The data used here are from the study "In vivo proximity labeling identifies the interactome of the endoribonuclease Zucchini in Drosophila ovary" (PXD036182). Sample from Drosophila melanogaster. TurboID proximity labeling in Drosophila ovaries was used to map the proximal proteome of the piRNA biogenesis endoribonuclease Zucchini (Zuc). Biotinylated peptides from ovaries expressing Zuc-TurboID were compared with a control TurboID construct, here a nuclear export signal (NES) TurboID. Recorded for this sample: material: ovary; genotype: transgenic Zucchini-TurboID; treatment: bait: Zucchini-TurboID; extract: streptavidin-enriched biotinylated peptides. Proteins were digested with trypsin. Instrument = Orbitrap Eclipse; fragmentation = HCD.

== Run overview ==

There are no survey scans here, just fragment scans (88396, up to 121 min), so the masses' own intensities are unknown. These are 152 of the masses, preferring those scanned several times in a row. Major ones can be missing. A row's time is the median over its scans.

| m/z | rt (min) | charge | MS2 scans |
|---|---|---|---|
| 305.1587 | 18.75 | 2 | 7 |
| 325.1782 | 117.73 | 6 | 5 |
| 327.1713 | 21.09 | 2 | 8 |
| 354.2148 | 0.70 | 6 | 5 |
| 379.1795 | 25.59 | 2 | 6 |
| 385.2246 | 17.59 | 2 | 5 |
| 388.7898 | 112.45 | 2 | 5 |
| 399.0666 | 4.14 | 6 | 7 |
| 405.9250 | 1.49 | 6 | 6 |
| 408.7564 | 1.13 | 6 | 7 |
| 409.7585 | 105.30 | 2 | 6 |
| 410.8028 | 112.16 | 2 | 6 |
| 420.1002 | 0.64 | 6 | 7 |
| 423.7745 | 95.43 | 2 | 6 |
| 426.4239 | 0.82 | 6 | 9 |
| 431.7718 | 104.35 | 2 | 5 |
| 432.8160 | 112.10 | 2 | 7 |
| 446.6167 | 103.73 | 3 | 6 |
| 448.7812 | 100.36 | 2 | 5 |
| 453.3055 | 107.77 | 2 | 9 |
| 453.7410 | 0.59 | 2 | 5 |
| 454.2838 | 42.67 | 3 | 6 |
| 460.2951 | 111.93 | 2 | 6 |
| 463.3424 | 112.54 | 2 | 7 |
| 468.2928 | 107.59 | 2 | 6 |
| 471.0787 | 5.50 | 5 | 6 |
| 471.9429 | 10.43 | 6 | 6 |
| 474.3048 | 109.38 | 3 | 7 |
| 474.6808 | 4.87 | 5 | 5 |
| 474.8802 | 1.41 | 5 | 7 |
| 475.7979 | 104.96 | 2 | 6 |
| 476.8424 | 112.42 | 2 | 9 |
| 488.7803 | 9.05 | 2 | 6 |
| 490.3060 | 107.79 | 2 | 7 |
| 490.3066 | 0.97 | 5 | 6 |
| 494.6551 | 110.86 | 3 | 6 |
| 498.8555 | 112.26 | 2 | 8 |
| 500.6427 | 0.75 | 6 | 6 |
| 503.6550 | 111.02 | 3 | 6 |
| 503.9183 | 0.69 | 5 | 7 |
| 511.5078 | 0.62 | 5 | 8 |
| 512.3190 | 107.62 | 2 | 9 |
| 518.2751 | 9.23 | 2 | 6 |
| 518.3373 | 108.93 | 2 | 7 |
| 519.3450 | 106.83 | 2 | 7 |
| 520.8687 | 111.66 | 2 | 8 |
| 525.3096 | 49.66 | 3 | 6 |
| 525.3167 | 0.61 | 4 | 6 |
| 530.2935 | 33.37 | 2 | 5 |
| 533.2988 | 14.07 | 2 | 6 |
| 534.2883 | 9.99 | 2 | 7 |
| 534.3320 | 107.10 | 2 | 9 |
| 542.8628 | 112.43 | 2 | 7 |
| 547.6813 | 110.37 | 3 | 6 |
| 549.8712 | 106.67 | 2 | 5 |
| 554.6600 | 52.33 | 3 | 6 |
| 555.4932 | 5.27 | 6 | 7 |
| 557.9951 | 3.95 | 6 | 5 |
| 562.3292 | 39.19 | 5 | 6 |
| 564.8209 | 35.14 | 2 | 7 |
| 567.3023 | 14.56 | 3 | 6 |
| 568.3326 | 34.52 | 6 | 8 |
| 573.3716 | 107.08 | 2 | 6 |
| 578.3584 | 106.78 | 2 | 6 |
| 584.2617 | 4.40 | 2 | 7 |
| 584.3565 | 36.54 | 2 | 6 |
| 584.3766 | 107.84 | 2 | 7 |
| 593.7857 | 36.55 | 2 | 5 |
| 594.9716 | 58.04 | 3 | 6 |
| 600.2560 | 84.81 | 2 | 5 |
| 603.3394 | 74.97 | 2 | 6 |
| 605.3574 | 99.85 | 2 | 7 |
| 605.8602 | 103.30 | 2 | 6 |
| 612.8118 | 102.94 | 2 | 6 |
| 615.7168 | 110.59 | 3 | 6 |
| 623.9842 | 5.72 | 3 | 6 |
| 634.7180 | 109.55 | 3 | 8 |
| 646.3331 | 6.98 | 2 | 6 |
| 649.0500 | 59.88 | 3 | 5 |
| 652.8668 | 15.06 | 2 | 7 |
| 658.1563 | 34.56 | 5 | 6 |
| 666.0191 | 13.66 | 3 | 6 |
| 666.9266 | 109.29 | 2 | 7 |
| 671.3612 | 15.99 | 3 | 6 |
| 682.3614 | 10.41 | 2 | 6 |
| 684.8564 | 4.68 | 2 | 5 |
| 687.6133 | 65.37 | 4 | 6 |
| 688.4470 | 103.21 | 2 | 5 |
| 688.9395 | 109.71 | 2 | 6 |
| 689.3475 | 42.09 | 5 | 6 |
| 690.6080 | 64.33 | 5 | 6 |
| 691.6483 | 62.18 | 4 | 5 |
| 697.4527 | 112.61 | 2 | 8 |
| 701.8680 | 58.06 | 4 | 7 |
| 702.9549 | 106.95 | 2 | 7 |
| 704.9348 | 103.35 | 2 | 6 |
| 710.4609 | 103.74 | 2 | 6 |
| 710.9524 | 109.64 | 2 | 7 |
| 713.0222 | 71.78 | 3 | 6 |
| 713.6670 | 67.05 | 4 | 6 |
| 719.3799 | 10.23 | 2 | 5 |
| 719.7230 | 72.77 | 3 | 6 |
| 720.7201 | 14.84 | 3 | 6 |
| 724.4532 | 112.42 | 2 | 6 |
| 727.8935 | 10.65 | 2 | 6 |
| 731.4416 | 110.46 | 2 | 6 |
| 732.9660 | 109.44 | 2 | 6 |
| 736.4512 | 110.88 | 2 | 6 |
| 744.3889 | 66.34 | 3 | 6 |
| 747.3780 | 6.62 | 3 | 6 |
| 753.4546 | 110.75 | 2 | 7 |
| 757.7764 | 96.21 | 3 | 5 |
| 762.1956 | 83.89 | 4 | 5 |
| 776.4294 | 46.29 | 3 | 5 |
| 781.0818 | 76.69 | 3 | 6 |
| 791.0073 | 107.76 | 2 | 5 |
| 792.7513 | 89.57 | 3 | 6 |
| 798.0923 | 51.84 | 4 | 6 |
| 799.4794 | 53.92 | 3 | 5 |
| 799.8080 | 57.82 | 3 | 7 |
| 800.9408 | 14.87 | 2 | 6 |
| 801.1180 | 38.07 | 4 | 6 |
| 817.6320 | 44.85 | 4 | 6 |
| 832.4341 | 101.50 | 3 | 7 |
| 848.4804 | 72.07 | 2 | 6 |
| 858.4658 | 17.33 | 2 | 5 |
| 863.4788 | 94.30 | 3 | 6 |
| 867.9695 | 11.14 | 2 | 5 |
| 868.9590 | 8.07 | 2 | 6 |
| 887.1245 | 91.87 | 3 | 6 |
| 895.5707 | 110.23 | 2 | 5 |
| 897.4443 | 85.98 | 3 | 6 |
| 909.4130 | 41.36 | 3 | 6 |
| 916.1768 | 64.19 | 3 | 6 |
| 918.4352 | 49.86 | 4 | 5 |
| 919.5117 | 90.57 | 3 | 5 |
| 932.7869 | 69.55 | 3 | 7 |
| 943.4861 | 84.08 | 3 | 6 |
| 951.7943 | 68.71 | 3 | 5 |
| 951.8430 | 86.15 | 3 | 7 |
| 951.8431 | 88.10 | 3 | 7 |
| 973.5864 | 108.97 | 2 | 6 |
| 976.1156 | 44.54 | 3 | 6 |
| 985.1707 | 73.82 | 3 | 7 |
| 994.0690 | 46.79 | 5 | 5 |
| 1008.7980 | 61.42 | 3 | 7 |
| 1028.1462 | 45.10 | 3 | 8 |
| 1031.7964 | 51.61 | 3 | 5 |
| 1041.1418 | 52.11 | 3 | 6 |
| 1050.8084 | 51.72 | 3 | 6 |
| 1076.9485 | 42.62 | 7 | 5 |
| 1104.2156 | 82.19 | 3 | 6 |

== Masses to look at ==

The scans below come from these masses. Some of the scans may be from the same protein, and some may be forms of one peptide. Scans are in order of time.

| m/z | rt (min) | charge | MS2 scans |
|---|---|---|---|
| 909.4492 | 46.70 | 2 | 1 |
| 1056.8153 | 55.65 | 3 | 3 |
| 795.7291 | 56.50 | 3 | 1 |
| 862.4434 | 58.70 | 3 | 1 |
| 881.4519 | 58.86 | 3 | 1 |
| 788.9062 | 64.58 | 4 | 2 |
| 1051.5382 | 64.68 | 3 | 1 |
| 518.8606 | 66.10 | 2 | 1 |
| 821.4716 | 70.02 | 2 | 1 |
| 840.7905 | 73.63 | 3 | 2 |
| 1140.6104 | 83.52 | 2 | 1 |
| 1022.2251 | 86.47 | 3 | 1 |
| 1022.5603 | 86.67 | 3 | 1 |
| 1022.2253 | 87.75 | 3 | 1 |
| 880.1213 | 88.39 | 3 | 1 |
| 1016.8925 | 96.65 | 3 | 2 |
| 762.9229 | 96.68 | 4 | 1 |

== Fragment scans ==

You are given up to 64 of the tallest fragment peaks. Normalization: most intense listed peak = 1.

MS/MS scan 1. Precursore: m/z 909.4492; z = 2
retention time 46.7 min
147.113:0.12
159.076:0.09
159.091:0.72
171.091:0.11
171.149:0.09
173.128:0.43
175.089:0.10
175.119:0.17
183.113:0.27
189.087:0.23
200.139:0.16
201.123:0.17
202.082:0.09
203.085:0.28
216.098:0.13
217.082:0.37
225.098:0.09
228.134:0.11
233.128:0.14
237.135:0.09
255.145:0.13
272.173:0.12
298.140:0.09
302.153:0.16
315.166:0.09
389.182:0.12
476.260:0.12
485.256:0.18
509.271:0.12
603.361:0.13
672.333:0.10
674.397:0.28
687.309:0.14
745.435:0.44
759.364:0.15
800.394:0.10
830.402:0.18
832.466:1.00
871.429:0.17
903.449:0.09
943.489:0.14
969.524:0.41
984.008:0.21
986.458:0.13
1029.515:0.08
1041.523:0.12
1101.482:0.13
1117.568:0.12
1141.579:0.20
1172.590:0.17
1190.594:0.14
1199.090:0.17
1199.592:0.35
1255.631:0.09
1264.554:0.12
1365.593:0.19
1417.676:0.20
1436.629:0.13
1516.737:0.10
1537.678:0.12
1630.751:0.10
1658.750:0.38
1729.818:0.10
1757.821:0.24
Assigned peaks:
147.113  y1
509.271  y4
672.333  y5
759.364  y6
830.402  y7
943.489  y8
1172.590  y10
1417.676  y12
1516.737  y13
203.085  b2
302.153  b3
1729.818  y15-NH3
1041.523  b10-H2O
175.089  a2
What it could be:
1) AMVVNMTQLASYSQFK: 0.99
From: Mitochondrial 2-oxoglutarate/malate carrier protein (Dmel\CG1907, Q9VAJ9)

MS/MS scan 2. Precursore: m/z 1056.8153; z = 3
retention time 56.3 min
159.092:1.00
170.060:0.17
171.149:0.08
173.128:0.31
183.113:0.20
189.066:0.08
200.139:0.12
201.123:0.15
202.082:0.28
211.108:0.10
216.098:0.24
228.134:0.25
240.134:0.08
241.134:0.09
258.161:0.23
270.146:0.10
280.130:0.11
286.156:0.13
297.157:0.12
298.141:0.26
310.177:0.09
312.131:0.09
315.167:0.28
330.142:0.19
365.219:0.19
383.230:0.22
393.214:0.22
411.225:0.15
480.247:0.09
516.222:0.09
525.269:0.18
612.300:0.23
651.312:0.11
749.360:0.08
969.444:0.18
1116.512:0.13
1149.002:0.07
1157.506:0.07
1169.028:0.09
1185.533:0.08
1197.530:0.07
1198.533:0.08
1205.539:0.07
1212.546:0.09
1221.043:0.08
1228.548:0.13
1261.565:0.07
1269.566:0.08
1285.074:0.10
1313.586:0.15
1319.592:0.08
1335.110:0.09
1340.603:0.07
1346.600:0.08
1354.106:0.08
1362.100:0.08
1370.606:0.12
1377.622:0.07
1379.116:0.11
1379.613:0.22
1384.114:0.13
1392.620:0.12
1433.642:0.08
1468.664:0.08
Assigned peaks:
1185.533  y22++
1221.043  y23++
1285.074  y25++
1392.620  y27++
297.157  b3
1346.600  b27++
286.156  y2-H2O
1212.546  y23-NH3++
1319.592  y26-H2O++
1384.114  y27-NH3++
280.130  b3-NH3
What it could be:
1) AQPSQSGAAQALNGQHPELAFADADTDGDER selected as M+1: 0.55
From: RH30917p (CG3141, Q86P63), if the peptide is right

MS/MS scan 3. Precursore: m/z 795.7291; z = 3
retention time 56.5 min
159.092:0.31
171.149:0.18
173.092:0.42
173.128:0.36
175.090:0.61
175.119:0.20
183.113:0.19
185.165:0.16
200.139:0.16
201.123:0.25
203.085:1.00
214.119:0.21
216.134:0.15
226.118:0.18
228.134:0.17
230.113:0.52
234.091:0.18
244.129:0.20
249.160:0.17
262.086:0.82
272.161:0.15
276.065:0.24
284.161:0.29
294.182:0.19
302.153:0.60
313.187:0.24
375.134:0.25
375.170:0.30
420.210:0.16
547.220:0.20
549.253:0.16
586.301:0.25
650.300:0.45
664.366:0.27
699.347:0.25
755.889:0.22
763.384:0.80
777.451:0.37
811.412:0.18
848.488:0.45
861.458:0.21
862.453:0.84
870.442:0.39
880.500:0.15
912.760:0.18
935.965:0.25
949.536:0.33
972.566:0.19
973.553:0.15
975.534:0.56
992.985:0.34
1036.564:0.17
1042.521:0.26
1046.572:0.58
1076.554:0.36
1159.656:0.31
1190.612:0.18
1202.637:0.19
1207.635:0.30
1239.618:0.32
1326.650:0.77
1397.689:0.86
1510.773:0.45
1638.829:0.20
Compared with scan 1, the neutral mass is about 567.28 Da heavier. Shared peaks include that scan's b2 and b3. Shifted by that mass: that scan's y4 to 1076.554 (y8 here), y5 to 1239.618 (y9 here), y6 to 1326.650 (y10 here), y7 to 1397.689 (y11 here), y8 to 1510.773 (y12 here).
Assigned peaks:
175.119  y1
586.301  y4
861.458  y6
1076.554  y8
1239.618  y9
1326.650  y10
1397.689  y11
699.347  y11++
1510.773  y12
755.889  y12++
1638.829  y13
870.442  y14++
935.965  y15++
992.985  y16++
1042.521  y17++
203.085  b2
302.153  b3
811.412  y13-NH3++
175.090  a2
272.161  internal LAS
313.187  internal VVN
What it could be:
1) AMVVNMTQLASYSQFKTYFR: 0.99
From: Mitochondrial 2-oxoglutarate/malate carrier protein (Dmel\CG1907, Q9VAJ9)
Another precursor seems to contribute: TC(cam)LYLTQKELNKSALEKLAIVLTEDSAK [z=4] - b2 262.086, b3 375.170, y4 420.210, y5 549.253, y6 650.300, y7 763.384, y8 862.453, y9 975.534, y10 1046.572, y11 1159.656

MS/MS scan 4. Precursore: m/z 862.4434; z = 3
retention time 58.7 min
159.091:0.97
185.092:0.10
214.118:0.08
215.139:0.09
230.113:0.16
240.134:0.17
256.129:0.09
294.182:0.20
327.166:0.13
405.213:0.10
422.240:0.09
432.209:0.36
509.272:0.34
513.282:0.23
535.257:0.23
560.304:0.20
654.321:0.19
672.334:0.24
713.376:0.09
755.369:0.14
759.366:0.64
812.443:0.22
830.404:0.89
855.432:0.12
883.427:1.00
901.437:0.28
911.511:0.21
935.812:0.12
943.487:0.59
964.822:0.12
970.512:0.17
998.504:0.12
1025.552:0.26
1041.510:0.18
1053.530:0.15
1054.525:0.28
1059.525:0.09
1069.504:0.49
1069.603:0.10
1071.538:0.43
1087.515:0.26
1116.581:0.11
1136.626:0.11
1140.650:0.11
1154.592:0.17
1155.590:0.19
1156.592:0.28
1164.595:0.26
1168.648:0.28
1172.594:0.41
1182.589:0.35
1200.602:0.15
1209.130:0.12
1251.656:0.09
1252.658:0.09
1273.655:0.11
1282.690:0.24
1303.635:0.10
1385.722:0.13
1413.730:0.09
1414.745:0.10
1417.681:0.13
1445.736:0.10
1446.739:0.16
Relative to scan 1, this peptide measures about 767.42 Da heavier. Shared peaks include that scan's y4, y5, y6, y7, y8, y10 and y12. Moved by the same mass: that scan's b2 to 970.512 (b10 here).
Assigned peaks:
294.182  y2
422.240  y3
509.272  y4
672.334  y5
759.366  y6
830.404  y7
943.487  y8
1071.538  y9
1172.594  y10
1303.635  y11
1417.681  y12
1164.595  y21++
970.512  b10
1168.648  b12
1282.690  b13
1413.730  b14
405.213  y3-NH3
654.321  y5-H2O
1053.530  y9-H2O
1054.525  y9-NH3
1154.592  y10-H2O
240.134  b3-H2O
1140.650  a12
214.118  internal VN
230.113  internal TQ
1155.590  y10-H2O isotope
1414.745  b14 isotope
What it could be:
1) GSLPTVGRAMVVNMTQLASYSQFK: 0.99
From: Mitochondrial 2-oxoglutarate/malate carrier protein (Dmel\CG1907, Q9VAJ9)

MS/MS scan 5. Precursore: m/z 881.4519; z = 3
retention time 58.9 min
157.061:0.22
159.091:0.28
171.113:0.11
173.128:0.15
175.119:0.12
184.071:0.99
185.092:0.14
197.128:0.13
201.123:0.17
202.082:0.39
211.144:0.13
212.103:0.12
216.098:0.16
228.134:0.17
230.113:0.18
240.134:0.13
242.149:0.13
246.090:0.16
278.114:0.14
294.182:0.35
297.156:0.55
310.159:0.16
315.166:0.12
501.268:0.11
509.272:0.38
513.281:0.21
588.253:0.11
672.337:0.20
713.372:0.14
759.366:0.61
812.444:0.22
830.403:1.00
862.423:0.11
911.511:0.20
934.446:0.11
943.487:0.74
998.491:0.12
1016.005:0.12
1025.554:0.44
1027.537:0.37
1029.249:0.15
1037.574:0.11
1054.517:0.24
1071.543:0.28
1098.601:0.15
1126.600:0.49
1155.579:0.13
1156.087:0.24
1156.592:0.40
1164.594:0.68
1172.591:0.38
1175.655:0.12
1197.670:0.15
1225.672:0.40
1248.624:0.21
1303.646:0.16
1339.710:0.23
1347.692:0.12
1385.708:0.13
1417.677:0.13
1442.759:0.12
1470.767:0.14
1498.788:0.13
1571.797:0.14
Compared with scan 4, this peptide measures about 57.03 Da heavier. Recurring here: that scan's y6, y7, y8, y9, y10, y11, y12 and y21++. Moved by the same mass: that scan's b10 to 1027.537, b12 to 1225.672, b13 to 1339.710, b14 to 1470.767.
Assigned peaks:
294.182  y2
509.272  y4
672.337  y5
759.366  y6
830.403  y7
943.487  y8
1071.543  y9
1172.591  y10
1303.646  y11
1417.677  y12
1016.005  y18++
1164.594  y21++
202.082  b2
315.166  b3
1027.537  b10
1126.600  b11
1225.672  b12
1339.710  b13
1470.767  b14
1571.797  b15
1248.624  b23++
1054.517  y9-NH3
1155.579  y10-NH3
1156.087  y21-NH3++
184.071  b2-H2O
297.156  b3-H2O
1098.601  a11
1197.670  a12
1442.759  a14
173.128  internal SL-CO
201.123  internal SL
211.144  internal LP
212.103  internal TQ-H2O
216.098  internal SQ
230.113  internal TQ
242.149  internal QL
246.090  internal NM
1156.592  y21-NH3++ isotope
What it could be:
1) (cam)-GSLPTVGRAMVVNMTQLASYSQFK: 0.60
From: Mitochondrial 2-oxoglutarate/malate carrier protein (Dmel\CG1907, Q9VAJ9), if the peptide is right

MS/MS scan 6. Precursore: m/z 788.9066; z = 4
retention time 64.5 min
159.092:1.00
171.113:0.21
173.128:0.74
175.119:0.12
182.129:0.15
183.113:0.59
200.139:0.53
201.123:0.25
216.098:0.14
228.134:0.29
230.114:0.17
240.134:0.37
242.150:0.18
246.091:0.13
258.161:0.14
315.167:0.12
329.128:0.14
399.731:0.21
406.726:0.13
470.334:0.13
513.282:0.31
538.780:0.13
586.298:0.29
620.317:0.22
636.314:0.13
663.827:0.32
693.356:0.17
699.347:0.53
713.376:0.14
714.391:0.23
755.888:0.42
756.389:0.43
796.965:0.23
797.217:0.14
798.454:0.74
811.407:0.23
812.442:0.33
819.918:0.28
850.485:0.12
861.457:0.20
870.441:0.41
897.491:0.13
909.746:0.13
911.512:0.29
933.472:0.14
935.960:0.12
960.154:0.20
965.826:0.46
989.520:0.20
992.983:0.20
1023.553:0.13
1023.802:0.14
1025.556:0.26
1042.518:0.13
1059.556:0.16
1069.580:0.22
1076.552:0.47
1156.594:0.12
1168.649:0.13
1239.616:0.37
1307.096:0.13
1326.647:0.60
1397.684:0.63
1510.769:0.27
Relative to scan 4, this peptide measures about 567.29 Da heavier. The peaks in common include scan 4's b12. Moved by the same mass: that scan's y2 to 861.457 (y6 here), y3 to 989.520 (y7 here), y4 to 1076.552 (y8 here), y5 to 1239.616 (y9 here), y6 to 1326.647 (y10 here).
Assigned peaks:
175.119  y1
586.298  y4
714.391  y5
861.457  y6
989.520  y7
1076.552  y8
538.780  y8++
1239.616  y9
620.317  y9++
1326.647  y10
663.827  y10++
1397.684  y11
699.347  y11++
1510.769  y12
755.888  y12++
819.918  y13++
870.441  y14++
935.960  y15++
992.983  y16++
1042.518  y17++
933.472  y24+++
965.826  y25+++
1069.580  b11
1168.649  b12
811.407  y13-NH3++
240.134  b3-H2O
173.128  internal SL-CO
183.113  internal SL-H2O
201.123  internal SL
216.098  internal SQ
230.114  internal TQ
242.150  internal QL
246.091  internal NM
756.389  y12++ isotope
What it could be:
1) GSLPTVGRAMVVNMTQLASYSQFKTYFR: 0.99
From: Mitochondrial 2-oxoglutarate/malate carrier protein (Dmel\CG1907, Q9VAJ9)

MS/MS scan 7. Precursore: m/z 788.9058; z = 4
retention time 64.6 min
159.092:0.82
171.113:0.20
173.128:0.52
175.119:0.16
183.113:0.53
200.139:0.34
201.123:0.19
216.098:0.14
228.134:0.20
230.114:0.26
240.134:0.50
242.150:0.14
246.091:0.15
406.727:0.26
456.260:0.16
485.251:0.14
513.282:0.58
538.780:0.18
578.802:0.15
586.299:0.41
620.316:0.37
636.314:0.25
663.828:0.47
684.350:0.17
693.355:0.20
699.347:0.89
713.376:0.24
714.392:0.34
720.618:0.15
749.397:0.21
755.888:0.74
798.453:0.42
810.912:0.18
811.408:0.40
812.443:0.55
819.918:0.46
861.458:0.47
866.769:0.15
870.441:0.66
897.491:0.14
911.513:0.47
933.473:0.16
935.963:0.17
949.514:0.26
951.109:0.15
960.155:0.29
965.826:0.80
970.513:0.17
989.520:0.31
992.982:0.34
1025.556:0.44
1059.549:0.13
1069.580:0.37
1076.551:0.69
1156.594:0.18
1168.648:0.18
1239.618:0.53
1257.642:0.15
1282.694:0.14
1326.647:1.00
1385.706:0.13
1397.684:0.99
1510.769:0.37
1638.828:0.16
The same precursor as scan 6 and at about the same time. Shared peaks include that scan's y12, y12++, y13++, y14++, y15++, y16++, y24+++ and y25+++.
Assigned peaks:
175.119  y1
485.251  y3
586.299  y4
714.392  y5
861.458  y6
989.520  y7
1076.551  y8
538.780  y8++
1239.618  y9
620.316  y9++
1326.647  y10
663.828  y10++
1397.684  y11
699.347  y11++
1510.769  y12
755.888  y12++
1638.828  y13
819.918  y13++
870.441  y14++
935.963  y15++
992.982  y16++
866.769  y22+++
933.473  y24+++
965.826  y25+++
970.513  b10
1069.580  b11
1168.648  b12
1282.694  b13
810.912  y13-H2O++
811.408  y13-NH3++
240.134  b3-H2O
173.128  internal SL-CO
183.113  internal SL-H2O
201.123  internal SL
216.098  internal SQ
230.114  internal TQ
242.150  internal QL
246.091  internal NM
What it could be:
1) GSLPTVGRAMVVNMTQLASYSQFKTYFR: 0.99
From: Mitochondrial 2-oxoglutarate/malate carrier protein (Dmel\CG1907, Q9VAJ9)

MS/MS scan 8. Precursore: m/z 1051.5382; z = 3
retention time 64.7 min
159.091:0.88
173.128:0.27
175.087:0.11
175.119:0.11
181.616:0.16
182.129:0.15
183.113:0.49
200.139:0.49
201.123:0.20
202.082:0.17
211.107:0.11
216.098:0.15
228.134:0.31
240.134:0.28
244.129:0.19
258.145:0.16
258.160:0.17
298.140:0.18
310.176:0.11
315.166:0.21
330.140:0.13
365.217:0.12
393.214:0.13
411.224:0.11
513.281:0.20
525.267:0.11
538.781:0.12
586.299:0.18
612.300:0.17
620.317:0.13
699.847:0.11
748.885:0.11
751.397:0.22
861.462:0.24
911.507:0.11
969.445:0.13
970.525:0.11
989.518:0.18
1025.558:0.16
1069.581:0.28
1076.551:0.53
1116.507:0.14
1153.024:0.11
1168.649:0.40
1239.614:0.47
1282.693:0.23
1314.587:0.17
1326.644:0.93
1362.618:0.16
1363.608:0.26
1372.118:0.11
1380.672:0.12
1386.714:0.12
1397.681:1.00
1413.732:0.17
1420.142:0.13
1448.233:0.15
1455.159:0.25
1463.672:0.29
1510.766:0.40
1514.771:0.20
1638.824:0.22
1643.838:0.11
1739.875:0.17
The same neutral mass as scan 7, at another charge and at about the same time. Recurring here: that scan's y8, y8++, y9, y9++, y10, y11, y12 and y13.
Assigned peaks:
175.119  y1
586.299  y4
861.462  y6
989.518  y7
1076.551  y8
538.781  y8++
1239.614  y9
620.317  y9++
1326.644  y10
1397.681  y11
1510.766  y12
1638.824  y13
1739.875  y14
1448.233  y25++
258.145  b3
1069.581  b11
1168.649  b12
1282.693  b13
1413.732  b14
1514.771  b15
240.134  b3-H2O
748.885  b15-H2O++
173.128  internal SL-CO
183.113  internal SL-H2O
201.123  internal SL
216.098  internal SQ
393.214  internal KTY
What it could be:
1) GSLPTVGRAMVVNMTQLASYSQFKTYFR: 0.99
From: Mitochondrial 2-oxoglutarate/malate carrier protein (Dmel\CG1907, Q9VAJ9)

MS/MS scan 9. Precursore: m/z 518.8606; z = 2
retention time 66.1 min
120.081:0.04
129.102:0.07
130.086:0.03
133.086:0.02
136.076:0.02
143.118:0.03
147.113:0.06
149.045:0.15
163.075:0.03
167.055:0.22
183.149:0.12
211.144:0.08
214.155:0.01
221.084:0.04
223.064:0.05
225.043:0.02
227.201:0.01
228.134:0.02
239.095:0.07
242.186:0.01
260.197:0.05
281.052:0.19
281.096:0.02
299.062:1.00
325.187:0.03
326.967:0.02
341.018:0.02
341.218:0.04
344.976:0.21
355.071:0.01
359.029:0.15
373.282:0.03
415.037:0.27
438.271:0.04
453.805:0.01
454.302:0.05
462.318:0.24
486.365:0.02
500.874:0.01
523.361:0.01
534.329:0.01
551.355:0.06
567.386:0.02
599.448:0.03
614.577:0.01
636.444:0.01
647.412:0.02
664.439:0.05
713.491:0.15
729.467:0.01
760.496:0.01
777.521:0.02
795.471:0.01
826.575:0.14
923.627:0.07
Assigned peaks:
147.113  y1
260.197  y2
373.282  y3
454.302  b4
567.386  b5
664.439  b6
777.521  b7
129.102  y1-H2O
130.086  y1-NH3
242.186  y2-H2O
647.412  b6-NH3
760.496  b7-NH3
214.155  a2
636.444  a6
What it could be:
1) QLIVIPLLK: 0.75
From: RH30917p (CG3141, Q86P63), if the peptide is right

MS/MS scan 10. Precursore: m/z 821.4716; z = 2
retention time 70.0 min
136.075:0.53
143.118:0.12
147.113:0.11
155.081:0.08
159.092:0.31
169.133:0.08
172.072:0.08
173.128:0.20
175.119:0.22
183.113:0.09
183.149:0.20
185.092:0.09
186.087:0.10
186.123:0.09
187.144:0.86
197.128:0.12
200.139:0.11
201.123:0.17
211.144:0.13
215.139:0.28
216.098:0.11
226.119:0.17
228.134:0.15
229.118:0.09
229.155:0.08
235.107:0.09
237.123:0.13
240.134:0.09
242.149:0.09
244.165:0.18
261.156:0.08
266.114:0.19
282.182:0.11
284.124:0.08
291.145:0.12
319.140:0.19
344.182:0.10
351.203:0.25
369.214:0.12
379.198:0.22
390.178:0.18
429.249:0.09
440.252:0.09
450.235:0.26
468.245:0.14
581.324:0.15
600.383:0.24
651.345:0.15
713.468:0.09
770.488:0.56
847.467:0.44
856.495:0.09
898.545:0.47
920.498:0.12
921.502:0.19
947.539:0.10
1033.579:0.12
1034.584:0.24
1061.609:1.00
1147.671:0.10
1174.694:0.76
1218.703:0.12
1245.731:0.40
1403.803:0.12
Assigned peaks:
175.119  y1
600.383  y6
713.468  y7
770.488  y8
898.545  y9
1061.609  y10
1174.694  y11
1245.731  y12
284.124  b3
468.245  b5
581.324  b6
266.114  b3-H2O
379.198  b4-H2O
450.235  b5-H2O
440.252  a5
155.081  internal GP
183.149  internal PL-CO
186.087  internal QG
211.144  internal PL
228.134  internal GIG
242.149  internal IGA
282.182  internal PLA
136.075  immonium Y
What it could be:
1) EGPLALYQGIGAALLR: 0.99
From: Mitochondrial 2-oxoglutarate/malate carrier protein (Dmel\CG1907, Q9VAJ9)

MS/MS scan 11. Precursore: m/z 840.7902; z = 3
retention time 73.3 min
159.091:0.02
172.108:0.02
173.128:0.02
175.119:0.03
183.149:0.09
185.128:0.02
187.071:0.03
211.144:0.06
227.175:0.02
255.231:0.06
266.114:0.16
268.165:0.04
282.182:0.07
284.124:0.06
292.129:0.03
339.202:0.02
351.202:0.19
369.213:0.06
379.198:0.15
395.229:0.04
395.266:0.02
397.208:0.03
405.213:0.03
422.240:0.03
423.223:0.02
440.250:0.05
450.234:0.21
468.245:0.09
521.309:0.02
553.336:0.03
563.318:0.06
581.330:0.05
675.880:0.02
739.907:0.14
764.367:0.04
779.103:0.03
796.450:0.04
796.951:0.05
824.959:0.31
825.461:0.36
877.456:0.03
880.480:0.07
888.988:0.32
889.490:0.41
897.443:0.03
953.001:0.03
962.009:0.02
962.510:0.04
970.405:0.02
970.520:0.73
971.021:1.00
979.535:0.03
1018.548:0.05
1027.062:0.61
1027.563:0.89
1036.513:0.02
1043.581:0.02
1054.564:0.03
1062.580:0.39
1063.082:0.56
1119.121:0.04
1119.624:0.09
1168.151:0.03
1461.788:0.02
Against scan 10, this peptide measures about 878.42 Da heavier. Shared peaks include that scan's b3, b5, b6 and y1.
Assigned peaks:
175.119  y1
897.443  y8
675.880  y12++
739.907  y14++
796.450  y15++
824.959  y16++
888.988  y17++
970.520  y18++
1027.062  y19++
1062.580  y20++
1119.121  y21++
187.071  b2
284.124  b3
397.208  b4
468.245  b5
581.330  b6
1036.513  y9-NH3
1461.788  y14-NH3
880.480  y17-NH3++
962.009  y18-NH3++
1018.548  y19-NH3++
266.114  b3-H2O
379.198  b4-H2O
450.234  b5-H2O
563.318  b6-H2O
369.213  a4
440.250  a5
553.336  a6
183.149  internal PL-CO
185.128  internal LA
211.144  internal PL
227.175  internal LL
268.165  internal GPL
282.182  internal PLA
292.129  internal YQ
339.202  internal GPLA
395.266  internal PLAL
405.213  internal LYQ
796.951  y15++ isotope
825.461  y16++ isotope
889.490  y17++ isotope
962.510  y18-NH3++ isotope
971.021  y18++ isotope
1027.563  y19++ isotope
1063.082  y20++ isotope
1119.624  y21++ isotope
What it could be:
1) EGPLALYQGIGAALLRQATYTTGR: 0.99
From: Mitochondrial 2-oxoglutarate/malate carrier protein (Dmel\CG1907, Q9VAJ9)

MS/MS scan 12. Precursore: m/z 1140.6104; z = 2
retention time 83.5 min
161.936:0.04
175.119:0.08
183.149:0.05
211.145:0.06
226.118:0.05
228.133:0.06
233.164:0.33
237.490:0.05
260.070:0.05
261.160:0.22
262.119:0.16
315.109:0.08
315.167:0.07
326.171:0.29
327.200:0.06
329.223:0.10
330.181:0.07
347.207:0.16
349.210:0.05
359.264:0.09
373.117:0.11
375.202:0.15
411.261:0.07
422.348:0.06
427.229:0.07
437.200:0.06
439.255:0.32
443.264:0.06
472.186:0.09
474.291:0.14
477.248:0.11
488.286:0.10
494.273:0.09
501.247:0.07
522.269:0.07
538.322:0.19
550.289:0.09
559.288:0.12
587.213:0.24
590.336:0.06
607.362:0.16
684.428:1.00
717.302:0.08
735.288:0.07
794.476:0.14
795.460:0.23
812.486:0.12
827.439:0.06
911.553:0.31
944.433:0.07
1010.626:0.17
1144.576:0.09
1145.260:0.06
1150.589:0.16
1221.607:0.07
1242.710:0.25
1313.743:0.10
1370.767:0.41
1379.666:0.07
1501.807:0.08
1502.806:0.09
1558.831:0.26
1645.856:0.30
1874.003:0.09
Assigned peaks:
359.264  y3
474.291  y4
684.428  y6
812.486  y7
911.553  y8
1010.626  y9
1242.710  y11
1313.743  y12
1370.767  y13
1501.807  y14
1558.831  y15
1645.856  y16
261.160  b2
522.269  b5
794.476  y7-H2O
795.460  y7-NH3
233.164  a2
494.273  a5
183.149  internal PL-CO
211.145  internal PL
226.118  internal QP
228.133  internal VQ
262.119  internal FGG
315.167  internal GGLS
326.171  internal PLD
327.200  internal VVQ
330.181  internal MVV
375.202  internal LFGG
439.255  internal PLDL
538.322  internal PLDLV
1502.806  y14 isotope
What it could be:
1) FLFGGLSGMGATMVVQPLDLVK: 0.99
From: Mitochondrial 2-oxoglutarate/malate carrier protein (Dmel\CG1907, Q9VAJ9)

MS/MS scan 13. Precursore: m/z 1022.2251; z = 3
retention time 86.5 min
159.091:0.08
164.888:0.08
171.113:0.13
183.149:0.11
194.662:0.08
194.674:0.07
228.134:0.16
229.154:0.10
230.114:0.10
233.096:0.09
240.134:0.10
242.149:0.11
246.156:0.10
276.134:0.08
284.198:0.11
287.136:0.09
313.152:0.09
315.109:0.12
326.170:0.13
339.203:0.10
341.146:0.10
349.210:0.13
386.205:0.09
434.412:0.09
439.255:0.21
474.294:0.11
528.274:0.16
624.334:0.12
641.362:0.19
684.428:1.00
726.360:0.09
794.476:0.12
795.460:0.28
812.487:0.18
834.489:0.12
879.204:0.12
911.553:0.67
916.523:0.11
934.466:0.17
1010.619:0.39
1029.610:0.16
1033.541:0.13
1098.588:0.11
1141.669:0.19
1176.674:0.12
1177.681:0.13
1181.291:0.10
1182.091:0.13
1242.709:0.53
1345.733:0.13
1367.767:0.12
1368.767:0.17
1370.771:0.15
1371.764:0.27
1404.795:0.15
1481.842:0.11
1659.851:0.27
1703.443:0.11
Relative to scan 12, this peptide measures about 784.45 Da heavier. Recurring here: scan 12's y4, y6, y7, y8, y9, y11 and y13.
Assigned peaks:
474.294  y4
684.428  y6
812.487  y7
911.553  y8
1010.619  y9
1141.669  y10
1242.709  y11
1370.771  y13
171.113  b2
242.149  b3
528.274  b6
641.362  b7
916.523  b9
1029.610  b10
1176.674  b11
229.154  y2-NH3
794.476  y7-H2O
795.460  y7-NH3
624.334  b7-NH3
228.134  internal VQ
230.114  internal GAT
233.096  internal TM
287.136  internal ATN
326.170  internal PLD
339.203  internal QPL
386.205  internal VATN
439.255  internal PLDL
1177.681  b11 isotope
What it could be:
1) AVATNAIKFLFGGLSGM(ox)GATMVVQPLDLVK: 0.99
From: Mitochondrial 2-oxoglutarate/malate carrier protein (Dmel\CG1907, Q9VAJ9)

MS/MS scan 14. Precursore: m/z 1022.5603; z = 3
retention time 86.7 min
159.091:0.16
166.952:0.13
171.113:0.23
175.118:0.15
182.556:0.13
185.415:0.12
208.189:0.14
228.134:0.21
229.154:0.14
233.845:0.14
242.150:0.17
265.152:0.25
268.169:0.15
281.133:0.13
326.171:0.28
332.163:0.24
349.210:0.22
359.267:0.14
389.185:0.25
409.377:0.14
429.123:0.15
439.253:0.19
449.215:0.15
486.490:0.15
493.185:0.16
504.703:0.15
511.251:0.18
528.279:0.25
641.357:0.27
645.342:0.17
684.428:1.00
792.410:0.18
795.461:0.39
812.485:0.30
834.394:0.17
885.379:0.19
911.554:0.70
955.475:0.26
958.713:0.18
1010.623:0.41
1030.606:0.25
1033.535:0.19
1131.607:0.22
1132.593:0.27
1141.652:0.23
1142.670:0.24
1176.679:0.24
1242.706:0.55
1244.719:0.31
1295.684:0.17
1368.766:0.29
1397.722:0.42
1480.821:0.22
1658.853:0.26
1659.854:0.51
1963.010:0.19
Assigned peaks:
359.267  y3
684.428  y6
812.485  y7
911.554  y8
1010.623  y9
1141.652  y10
1242.706  y11
171.113  b2
242.150  b3
528.279  b6
641.357  b7
1176.679  b11
229.154  y2-NH3
795.461  y7-NH3
511.251  b6-NH3
228.134  internal GGL
326.171  internal PLD
332.163  internal TMV
439.253  internal PLDL
What it could be:
1) AVATNAIKFLFGGLSGM(ox)GATMVVQPLDLVK selected as M+1: 0.90
From: Mitochondrial 2-oxoglutarate/malate carrier protein (Dmel\CG1907, Q9VAJ9)

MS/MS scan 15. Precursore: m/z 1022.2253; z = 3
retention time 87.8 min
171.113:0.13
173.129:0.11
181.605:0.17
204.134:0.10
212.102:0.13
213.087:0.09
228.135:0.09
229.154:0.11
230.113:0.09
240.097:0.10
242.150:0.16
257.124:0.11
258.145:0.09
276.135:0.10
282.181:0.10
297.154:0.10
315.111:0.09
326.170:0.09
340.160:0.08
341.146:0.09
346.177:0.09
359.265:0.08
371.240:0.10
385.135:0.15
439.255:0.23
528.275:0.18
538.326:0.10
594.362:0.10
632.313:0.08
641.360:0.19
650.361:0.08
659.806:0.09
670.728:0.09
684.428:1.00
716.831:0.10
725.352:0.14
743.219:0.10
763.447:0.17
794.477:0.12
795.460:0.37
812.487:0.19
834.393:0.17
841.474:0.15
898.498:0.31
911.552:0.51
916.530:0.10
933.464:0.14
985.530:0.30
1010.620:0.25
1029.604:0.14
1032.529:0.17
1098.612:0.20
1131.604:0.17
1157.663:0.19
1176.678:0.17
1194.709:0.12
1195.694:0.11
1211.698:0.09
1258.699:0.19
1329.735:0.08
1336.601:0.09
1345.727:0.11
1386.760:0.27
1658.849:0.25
The same precursor as scan 13. A modification may sit on another residue here, which would move the fragments between the two sites. Recurring here: that scan's b7, b9, b10, b11, y6, y7, y8 and y9.
Assigned peaks:
359.265  y3
684.428  y6
812.487  y7
911.552  y8
1010.620  y9
1157.663  y10
1258.699  y11
1329.735  y12
1386.760  y13
171.113  b2
242.150  b3
528.275  b6
641.360  b7
916.530  b9
1029.604  b10
1176.678  b11
229.154  y2-NH3
794.477  y7-H2O
795.460  y7-NH3
1194.709  y11-CH4SO
212.102  internal GAT-H2O
228.135  internal VQ
230.113  internal GAT
258.145  internal GLS
326.170  internal PLD
346.177  internal M(ox)VV
439.255  internal PLDL
538.326  internal PLDLV
What it could be:
1) AVATNAIKFLFGGLSGMGATM(ox)VVQPLDLVK: 0.99
From: Mitochondrial 2-oxoglutarate/malate carrier protein (Dmel\CG1907, Q9VAJ9)

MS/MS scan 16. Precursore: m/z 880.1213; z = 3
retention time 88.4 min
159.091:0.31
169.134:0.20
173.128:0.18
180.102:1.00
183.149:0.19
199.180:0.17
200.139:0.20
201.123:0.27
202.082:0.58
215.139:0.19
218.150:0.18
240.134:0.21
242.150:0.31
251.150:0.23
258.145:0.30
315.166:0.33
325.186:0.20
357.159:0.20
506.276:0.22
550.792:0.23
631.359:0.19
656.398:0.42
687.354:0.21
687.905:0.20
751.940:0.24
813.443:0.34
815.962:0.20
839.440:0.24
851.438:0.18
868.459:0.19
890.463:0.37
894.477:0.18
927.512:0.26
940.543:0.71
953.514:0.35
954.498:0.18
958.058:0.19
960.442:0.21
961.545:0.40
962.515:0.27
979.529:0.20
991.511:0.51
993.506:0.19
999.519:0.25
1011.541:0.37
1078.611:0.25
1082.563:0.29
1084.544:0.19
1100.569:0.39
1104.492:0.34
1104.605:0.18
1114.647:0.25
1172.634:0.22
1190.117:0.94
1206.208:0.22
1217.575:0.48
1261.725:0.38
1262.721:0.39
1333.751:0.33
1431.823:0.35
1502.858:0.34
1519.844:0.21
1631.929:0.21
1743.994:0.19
Assigned peaks:
218.150  y2
656.398  y6
890.463  y8
991.511  y9
1104.605  y10
251.150  b2
960.442  b8
1104.492  b10
1217.575  b11
200.139  y2-H2O
201.123  y2-NH3
927.512  y9-CH4SO
What it could be:
1) LHFC(cam)ASMLSGLLTTITSM(ox)PLDIAK selected as M+2: 0.90
From: Mitochondrial 2-oxoglutarate/malate carrier protein (Dmel\CG1907, Q9VAJ9)

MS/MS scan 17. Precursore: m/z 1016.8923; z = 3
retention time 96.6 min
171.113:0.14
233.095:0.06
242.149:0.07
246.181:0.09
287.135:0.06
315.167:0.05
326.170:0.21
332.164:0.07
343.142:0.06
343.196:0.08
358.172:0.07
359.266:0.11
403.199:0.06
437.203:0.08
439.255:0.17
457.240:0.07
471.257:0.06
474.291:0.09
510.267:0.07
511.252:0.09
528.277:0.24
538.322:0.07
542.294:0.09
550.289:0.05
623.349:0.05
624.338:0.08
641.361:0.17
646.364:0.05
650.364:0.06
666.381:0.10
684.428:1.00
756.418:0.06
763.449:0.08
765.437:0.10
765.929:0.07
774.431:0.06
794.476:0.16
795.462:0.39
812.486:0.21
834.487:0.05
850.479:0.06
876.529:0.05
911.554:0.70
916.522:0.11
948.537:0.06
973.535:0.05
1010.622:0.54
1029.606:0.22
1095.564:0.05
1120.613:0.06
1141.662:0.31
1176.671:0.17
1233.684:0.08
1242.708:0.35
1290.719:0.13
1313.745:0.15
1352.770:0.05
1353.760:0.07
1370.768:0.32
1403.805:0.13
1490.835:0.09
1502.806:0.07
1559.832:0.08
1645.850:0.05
Against scan 13, this peptide measures about 16.00 Da lighter. Shared peaks include scan 13's y4, y6, y7, y8, y9, y10, y11 and y13.
Assigned peaks:
246.181  y2
359.266  y3
474.291  y4
684.428  y6
812.486  y7
911.554  y8
1010.622  y9
1141.662  y10
1242.708  y11
1313.745  y12
1370.768  y13
1645.850  y16
171.113  b2
242.149  b3
343.196  b4
457.240  b5
528.277  b6
641.361  b7
916.522  b9
1029.606  b10
1176.671  b11
1290.719  b13
1403.805  b14
1490.835  b15
774.431  b16++
794.476  y7-H2O
795.462  y7-NH3
1352.770  y13-H2O
510.267  b6-H2O
511.252  b6-NH3
623.349  b7-H2O
624.338  b7-NH3
233.095  internal TM
287.135  internal ATN
315.167  internal GGLS
326.170  internal PLD
332.164  internal TMV
358.172  internal ATNA
403.199  internal ATMV
439.255  internal PLDL
538.322  internal PLDLV
What it could be:
1) AVATNAIKFLFGGLSGMGATMVVQPLDLVK: 0.99
From: Mitochondrial 2-oxoglutarate/malate carrier protein (Dmel\CG1907, Q9VAJ9)

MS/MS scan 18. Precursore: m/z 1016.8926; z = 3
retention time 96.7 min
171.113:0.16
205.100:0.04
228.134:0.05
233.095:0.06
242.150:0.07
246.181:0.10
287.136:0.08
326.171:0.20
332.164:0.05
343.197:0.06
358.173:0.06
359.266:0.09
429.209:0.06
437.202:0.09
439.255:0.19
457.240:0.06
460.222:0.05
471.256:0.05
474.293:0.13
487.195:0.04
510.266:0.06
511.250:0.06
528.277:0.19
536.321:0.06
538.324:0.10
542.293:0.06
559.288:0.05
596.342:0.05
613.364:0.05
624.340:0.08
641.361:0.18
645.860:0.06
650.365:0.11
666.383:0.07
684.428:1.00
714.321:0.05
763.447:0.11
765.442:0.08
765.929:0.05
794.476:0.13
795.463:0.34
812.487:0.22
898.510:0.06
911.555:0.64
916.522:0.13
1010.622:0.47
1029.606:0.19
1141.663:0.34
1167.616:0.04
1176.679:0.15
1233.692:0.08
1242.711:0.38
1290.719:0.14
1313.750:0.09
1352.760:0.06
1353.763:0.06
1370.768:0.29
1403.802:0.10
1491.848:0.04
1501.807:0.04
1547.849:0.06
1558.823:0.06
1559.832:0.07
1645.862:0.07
Same precursor as scan 17 and at about the same time. Recurring here: scan 17's y7, y8, y9, y10, y11, y12, y13 and y16.
Assigned peaks:
246.181  y2
359.266  y3
474.293  y4
684.428  y6
812.487  y7
911.555  y8
1010.622  y9
1141.663  y10
1242.711  y11
1313.750  y12
1370.768  y13
1501.807  y14
1558.823  y15
1645.862  y16
171.113  b2
242.150  b3
343.197  b4
457.240  b5
528.277  b6
641.361  b7
916.522  b9
1029.606  b10
1176.679  b11
1233.692  b12
1290.719  b13
645.860  b13++
1403.802  b14
1547.849  b16
794.476  y7-H2O
795.463  y7-NH3
1352.760  y13-H2O
510.266  b6-H2O
511.250  b6-NH3
624.340  b7-NH3
898.510  b9-H2O
613.364  a7
205.100  internal TM-CO
228.134  internal VQ
233.095  internal TM
287.136  internal ATN
326.171  internal PLD
332.164  internal TMV
358.173  internal ATNA
439.255  internal PLDL
536.321  internal KFLF
538.324  internal PLDLV
1353.763  y13-H2O isotope
1559.832  y15 isotope
What it could be:
1) AVATNAIKFLFGGLSGMGATMVVQPLDLVK: 0.99
From: Mitochondrial 2-oxoglutarate/malate carrier protein (Dmel\CG1907, Q9VAJ9)

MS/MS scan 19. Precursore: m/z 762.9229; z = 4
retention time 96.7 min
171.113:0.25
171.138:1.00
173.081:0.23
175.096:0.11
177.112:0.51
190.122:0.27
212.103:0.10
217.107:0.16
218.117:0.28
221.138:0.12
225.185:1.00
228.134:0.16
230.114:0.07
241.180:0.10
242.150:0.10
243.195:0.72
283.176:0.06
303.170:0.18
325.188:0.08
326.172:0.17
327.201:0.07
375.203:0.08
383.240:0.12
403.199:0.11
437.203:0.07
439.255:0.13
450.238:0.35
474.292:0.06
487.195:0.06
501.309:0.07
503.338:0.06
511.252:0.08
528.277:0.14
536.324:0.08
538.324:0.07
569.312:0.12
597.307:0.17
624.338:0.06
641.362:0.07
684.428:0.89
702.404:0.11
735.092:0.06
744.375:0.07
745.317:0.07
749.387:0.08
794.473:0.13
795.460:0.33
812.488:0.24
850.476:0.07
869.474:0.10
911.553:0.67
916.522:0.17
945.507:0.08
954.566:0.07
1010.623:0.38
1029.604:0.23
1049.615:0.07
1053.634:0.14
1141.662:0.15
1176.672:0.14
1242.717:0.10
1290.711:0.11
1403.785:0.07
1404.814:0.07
Same neutral mass as scan 18, in a different charge state and at about the same time. Recurring here: scan 18's b13, y4, y6, y7, y8, y9, y10 and y11.
Assigned peaks:
474.292  y4
684.428  y6
812.488  y7
911.553  y8
1010.623  y9
1141.662  y10
1242.717  y11
171.113  b2
242.150  b3
528.277  b6
641.362  b7
916.522  b9
1029.604  b10
1176.672  b11
1290.711  b13
702.404  b14++
794.473  y7-H2O
795.460  y7-NH3
325.188  b4-H2O
511.252  b6-NH3
624.338  b7-NH3
945.507  b20-H2O++
212.103  internal GAT-H2O
228.134  internal GGL
230.114  internal GAT
326.172  internal PLD
327.201  internal VVQ
375.203  internal LFGG
403.199  internal ATMV
439.255  internal PLDL
536.324  internal KFLF
538.324  internal PLDLV
What it could be:
1) AVATNAIKFLFGGLSGMGATMVVQPLDLVK: 0.99
From: Mitochondrial 2-oxoglutarate/malate carrier protein (Dmel\CG1907, Q9VAJ9)

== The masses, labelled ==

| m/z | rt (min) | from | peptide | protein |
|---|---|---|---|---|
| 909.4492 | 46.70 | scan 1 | AMVVNMTQLASYSQFK | Mitochondrial 2-oxoglutarate/malate carrier protein (Q9VAJ9) |
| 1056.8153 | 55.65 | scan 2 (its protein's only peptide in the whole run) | AQPSQSGAAQALNGQHPELAFADADTDGDER selected as M+1 (uncertain) | RH30917p (Q86P63), if the peptide is right (rests on one peptide) |
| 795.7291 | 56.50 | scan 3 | AMVVNMTQLASYSQFKTYFR | Mitochondrial 2-oxoglutarate/malate carrier protein (Q9VAJ9) |
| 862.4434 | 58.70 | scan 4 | GSLPTVGRAMVVNMTQLASYSQFK | Mitochondrial 2-oxoglutarate/malate carrier protein (Q9VAJ9) |
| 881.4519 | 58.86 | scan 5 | (cam)-GSLPTVGRAMVVNMTQLASYSQFK (uncertain) | Mitochondrial 2-oxoglutarate/malate carrier protein (Q9VAJ9), if the peptide is right |
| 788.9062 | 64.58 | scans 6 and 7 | GSLPTVGRAMVVNMTQLASYSQFKTYFR | Mitochondrial 2-oxoglutarate/malate carrier protein (Q9VAJ9) |
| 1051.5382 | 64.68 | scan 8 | GSLPTVGRAMVVNMTQLASYSQFKTYFR | Mitochondrial 2-oxoglutarate/malate carrier protein (Q9VAJ9) |
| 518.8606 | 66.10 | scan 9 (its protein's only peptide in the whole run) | QLIVIPLLK (uncertain) | RH30917p (Q86P63), if the peptide is right (rests on one peptide) |
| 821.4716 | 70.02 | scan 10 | EGPLALYQGIGAALLR | Mitochondrial 2-oxoglutarate/malate carrier protein (Q9VAJ9) |
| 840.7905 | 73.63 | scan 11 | EGPLALYQGIGAALLRQATYTTGR | Mitochondrial 2-oxoglutarate/malate carrier protein (Q9VAJ9) |
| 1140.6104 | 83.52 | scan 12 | FLFGGLSGMGATMVVQPLDLVK | Mitochondrial 2-oxoglutarate/malate carrier protein (Q9VAJ9) |
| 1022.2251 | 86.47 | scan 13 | AVATNAIKFLFGGLSGM(ox)GATMVVQPLDLVK | Mitochondrial 2-oxoglutarate/malate carrier protein (Q9VAJ9) |
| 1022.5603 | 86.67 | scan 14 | AVATNAIKFLFGGLSGM(ox)GATMVVQPLDLVK selected as M+1 | Mitochondrial 2-oxoglutarate/malate carrier protein (Q9VAJ9) |
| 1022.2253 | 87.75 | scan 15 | AVATNAIKFLFGGLSGMGATM(ox)VVQPLDLVK | Mitochondrial 2-oxoglutarate/malate carrier protein (Q9VAJ9) |
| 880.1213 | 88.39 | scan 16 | LHFC(cam)ASMLSGLLTTITSM(ox)PLDIAK selected as M+2 | Mitochondrial 2-oxoglutarate/malate carrier protein (Q9VAJ9) |
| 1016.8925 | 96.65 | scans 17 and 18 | AVATNAIKFLFGGLSGMGATMVVQPLDLVK | Mitochondrial 2-oxoglutarate/malate carrier protein (Q9VAJ9) |
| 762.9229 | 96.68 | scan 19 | AVATNAIKFLFGGLSGMGATMVVQPLDLVK | Mitochondrial 2-oxoglutarate/malate carrier protein (Q9VAJ9) |

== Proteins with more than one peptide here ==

- Scans 1, 3, 4, 6, 7, 8, 10, 11, 12, 13, 14, 15, 16, 17, 18 and 19: 9 peptides of Mitochondrial 2-oxoglutarate/malate carrier protein (Dmel\CG1907, Q9VAJ9). These scans cover residues 13-42, 71-94, 179-206 and 218-241 of its 317 residues. Scan 5 may belong here too.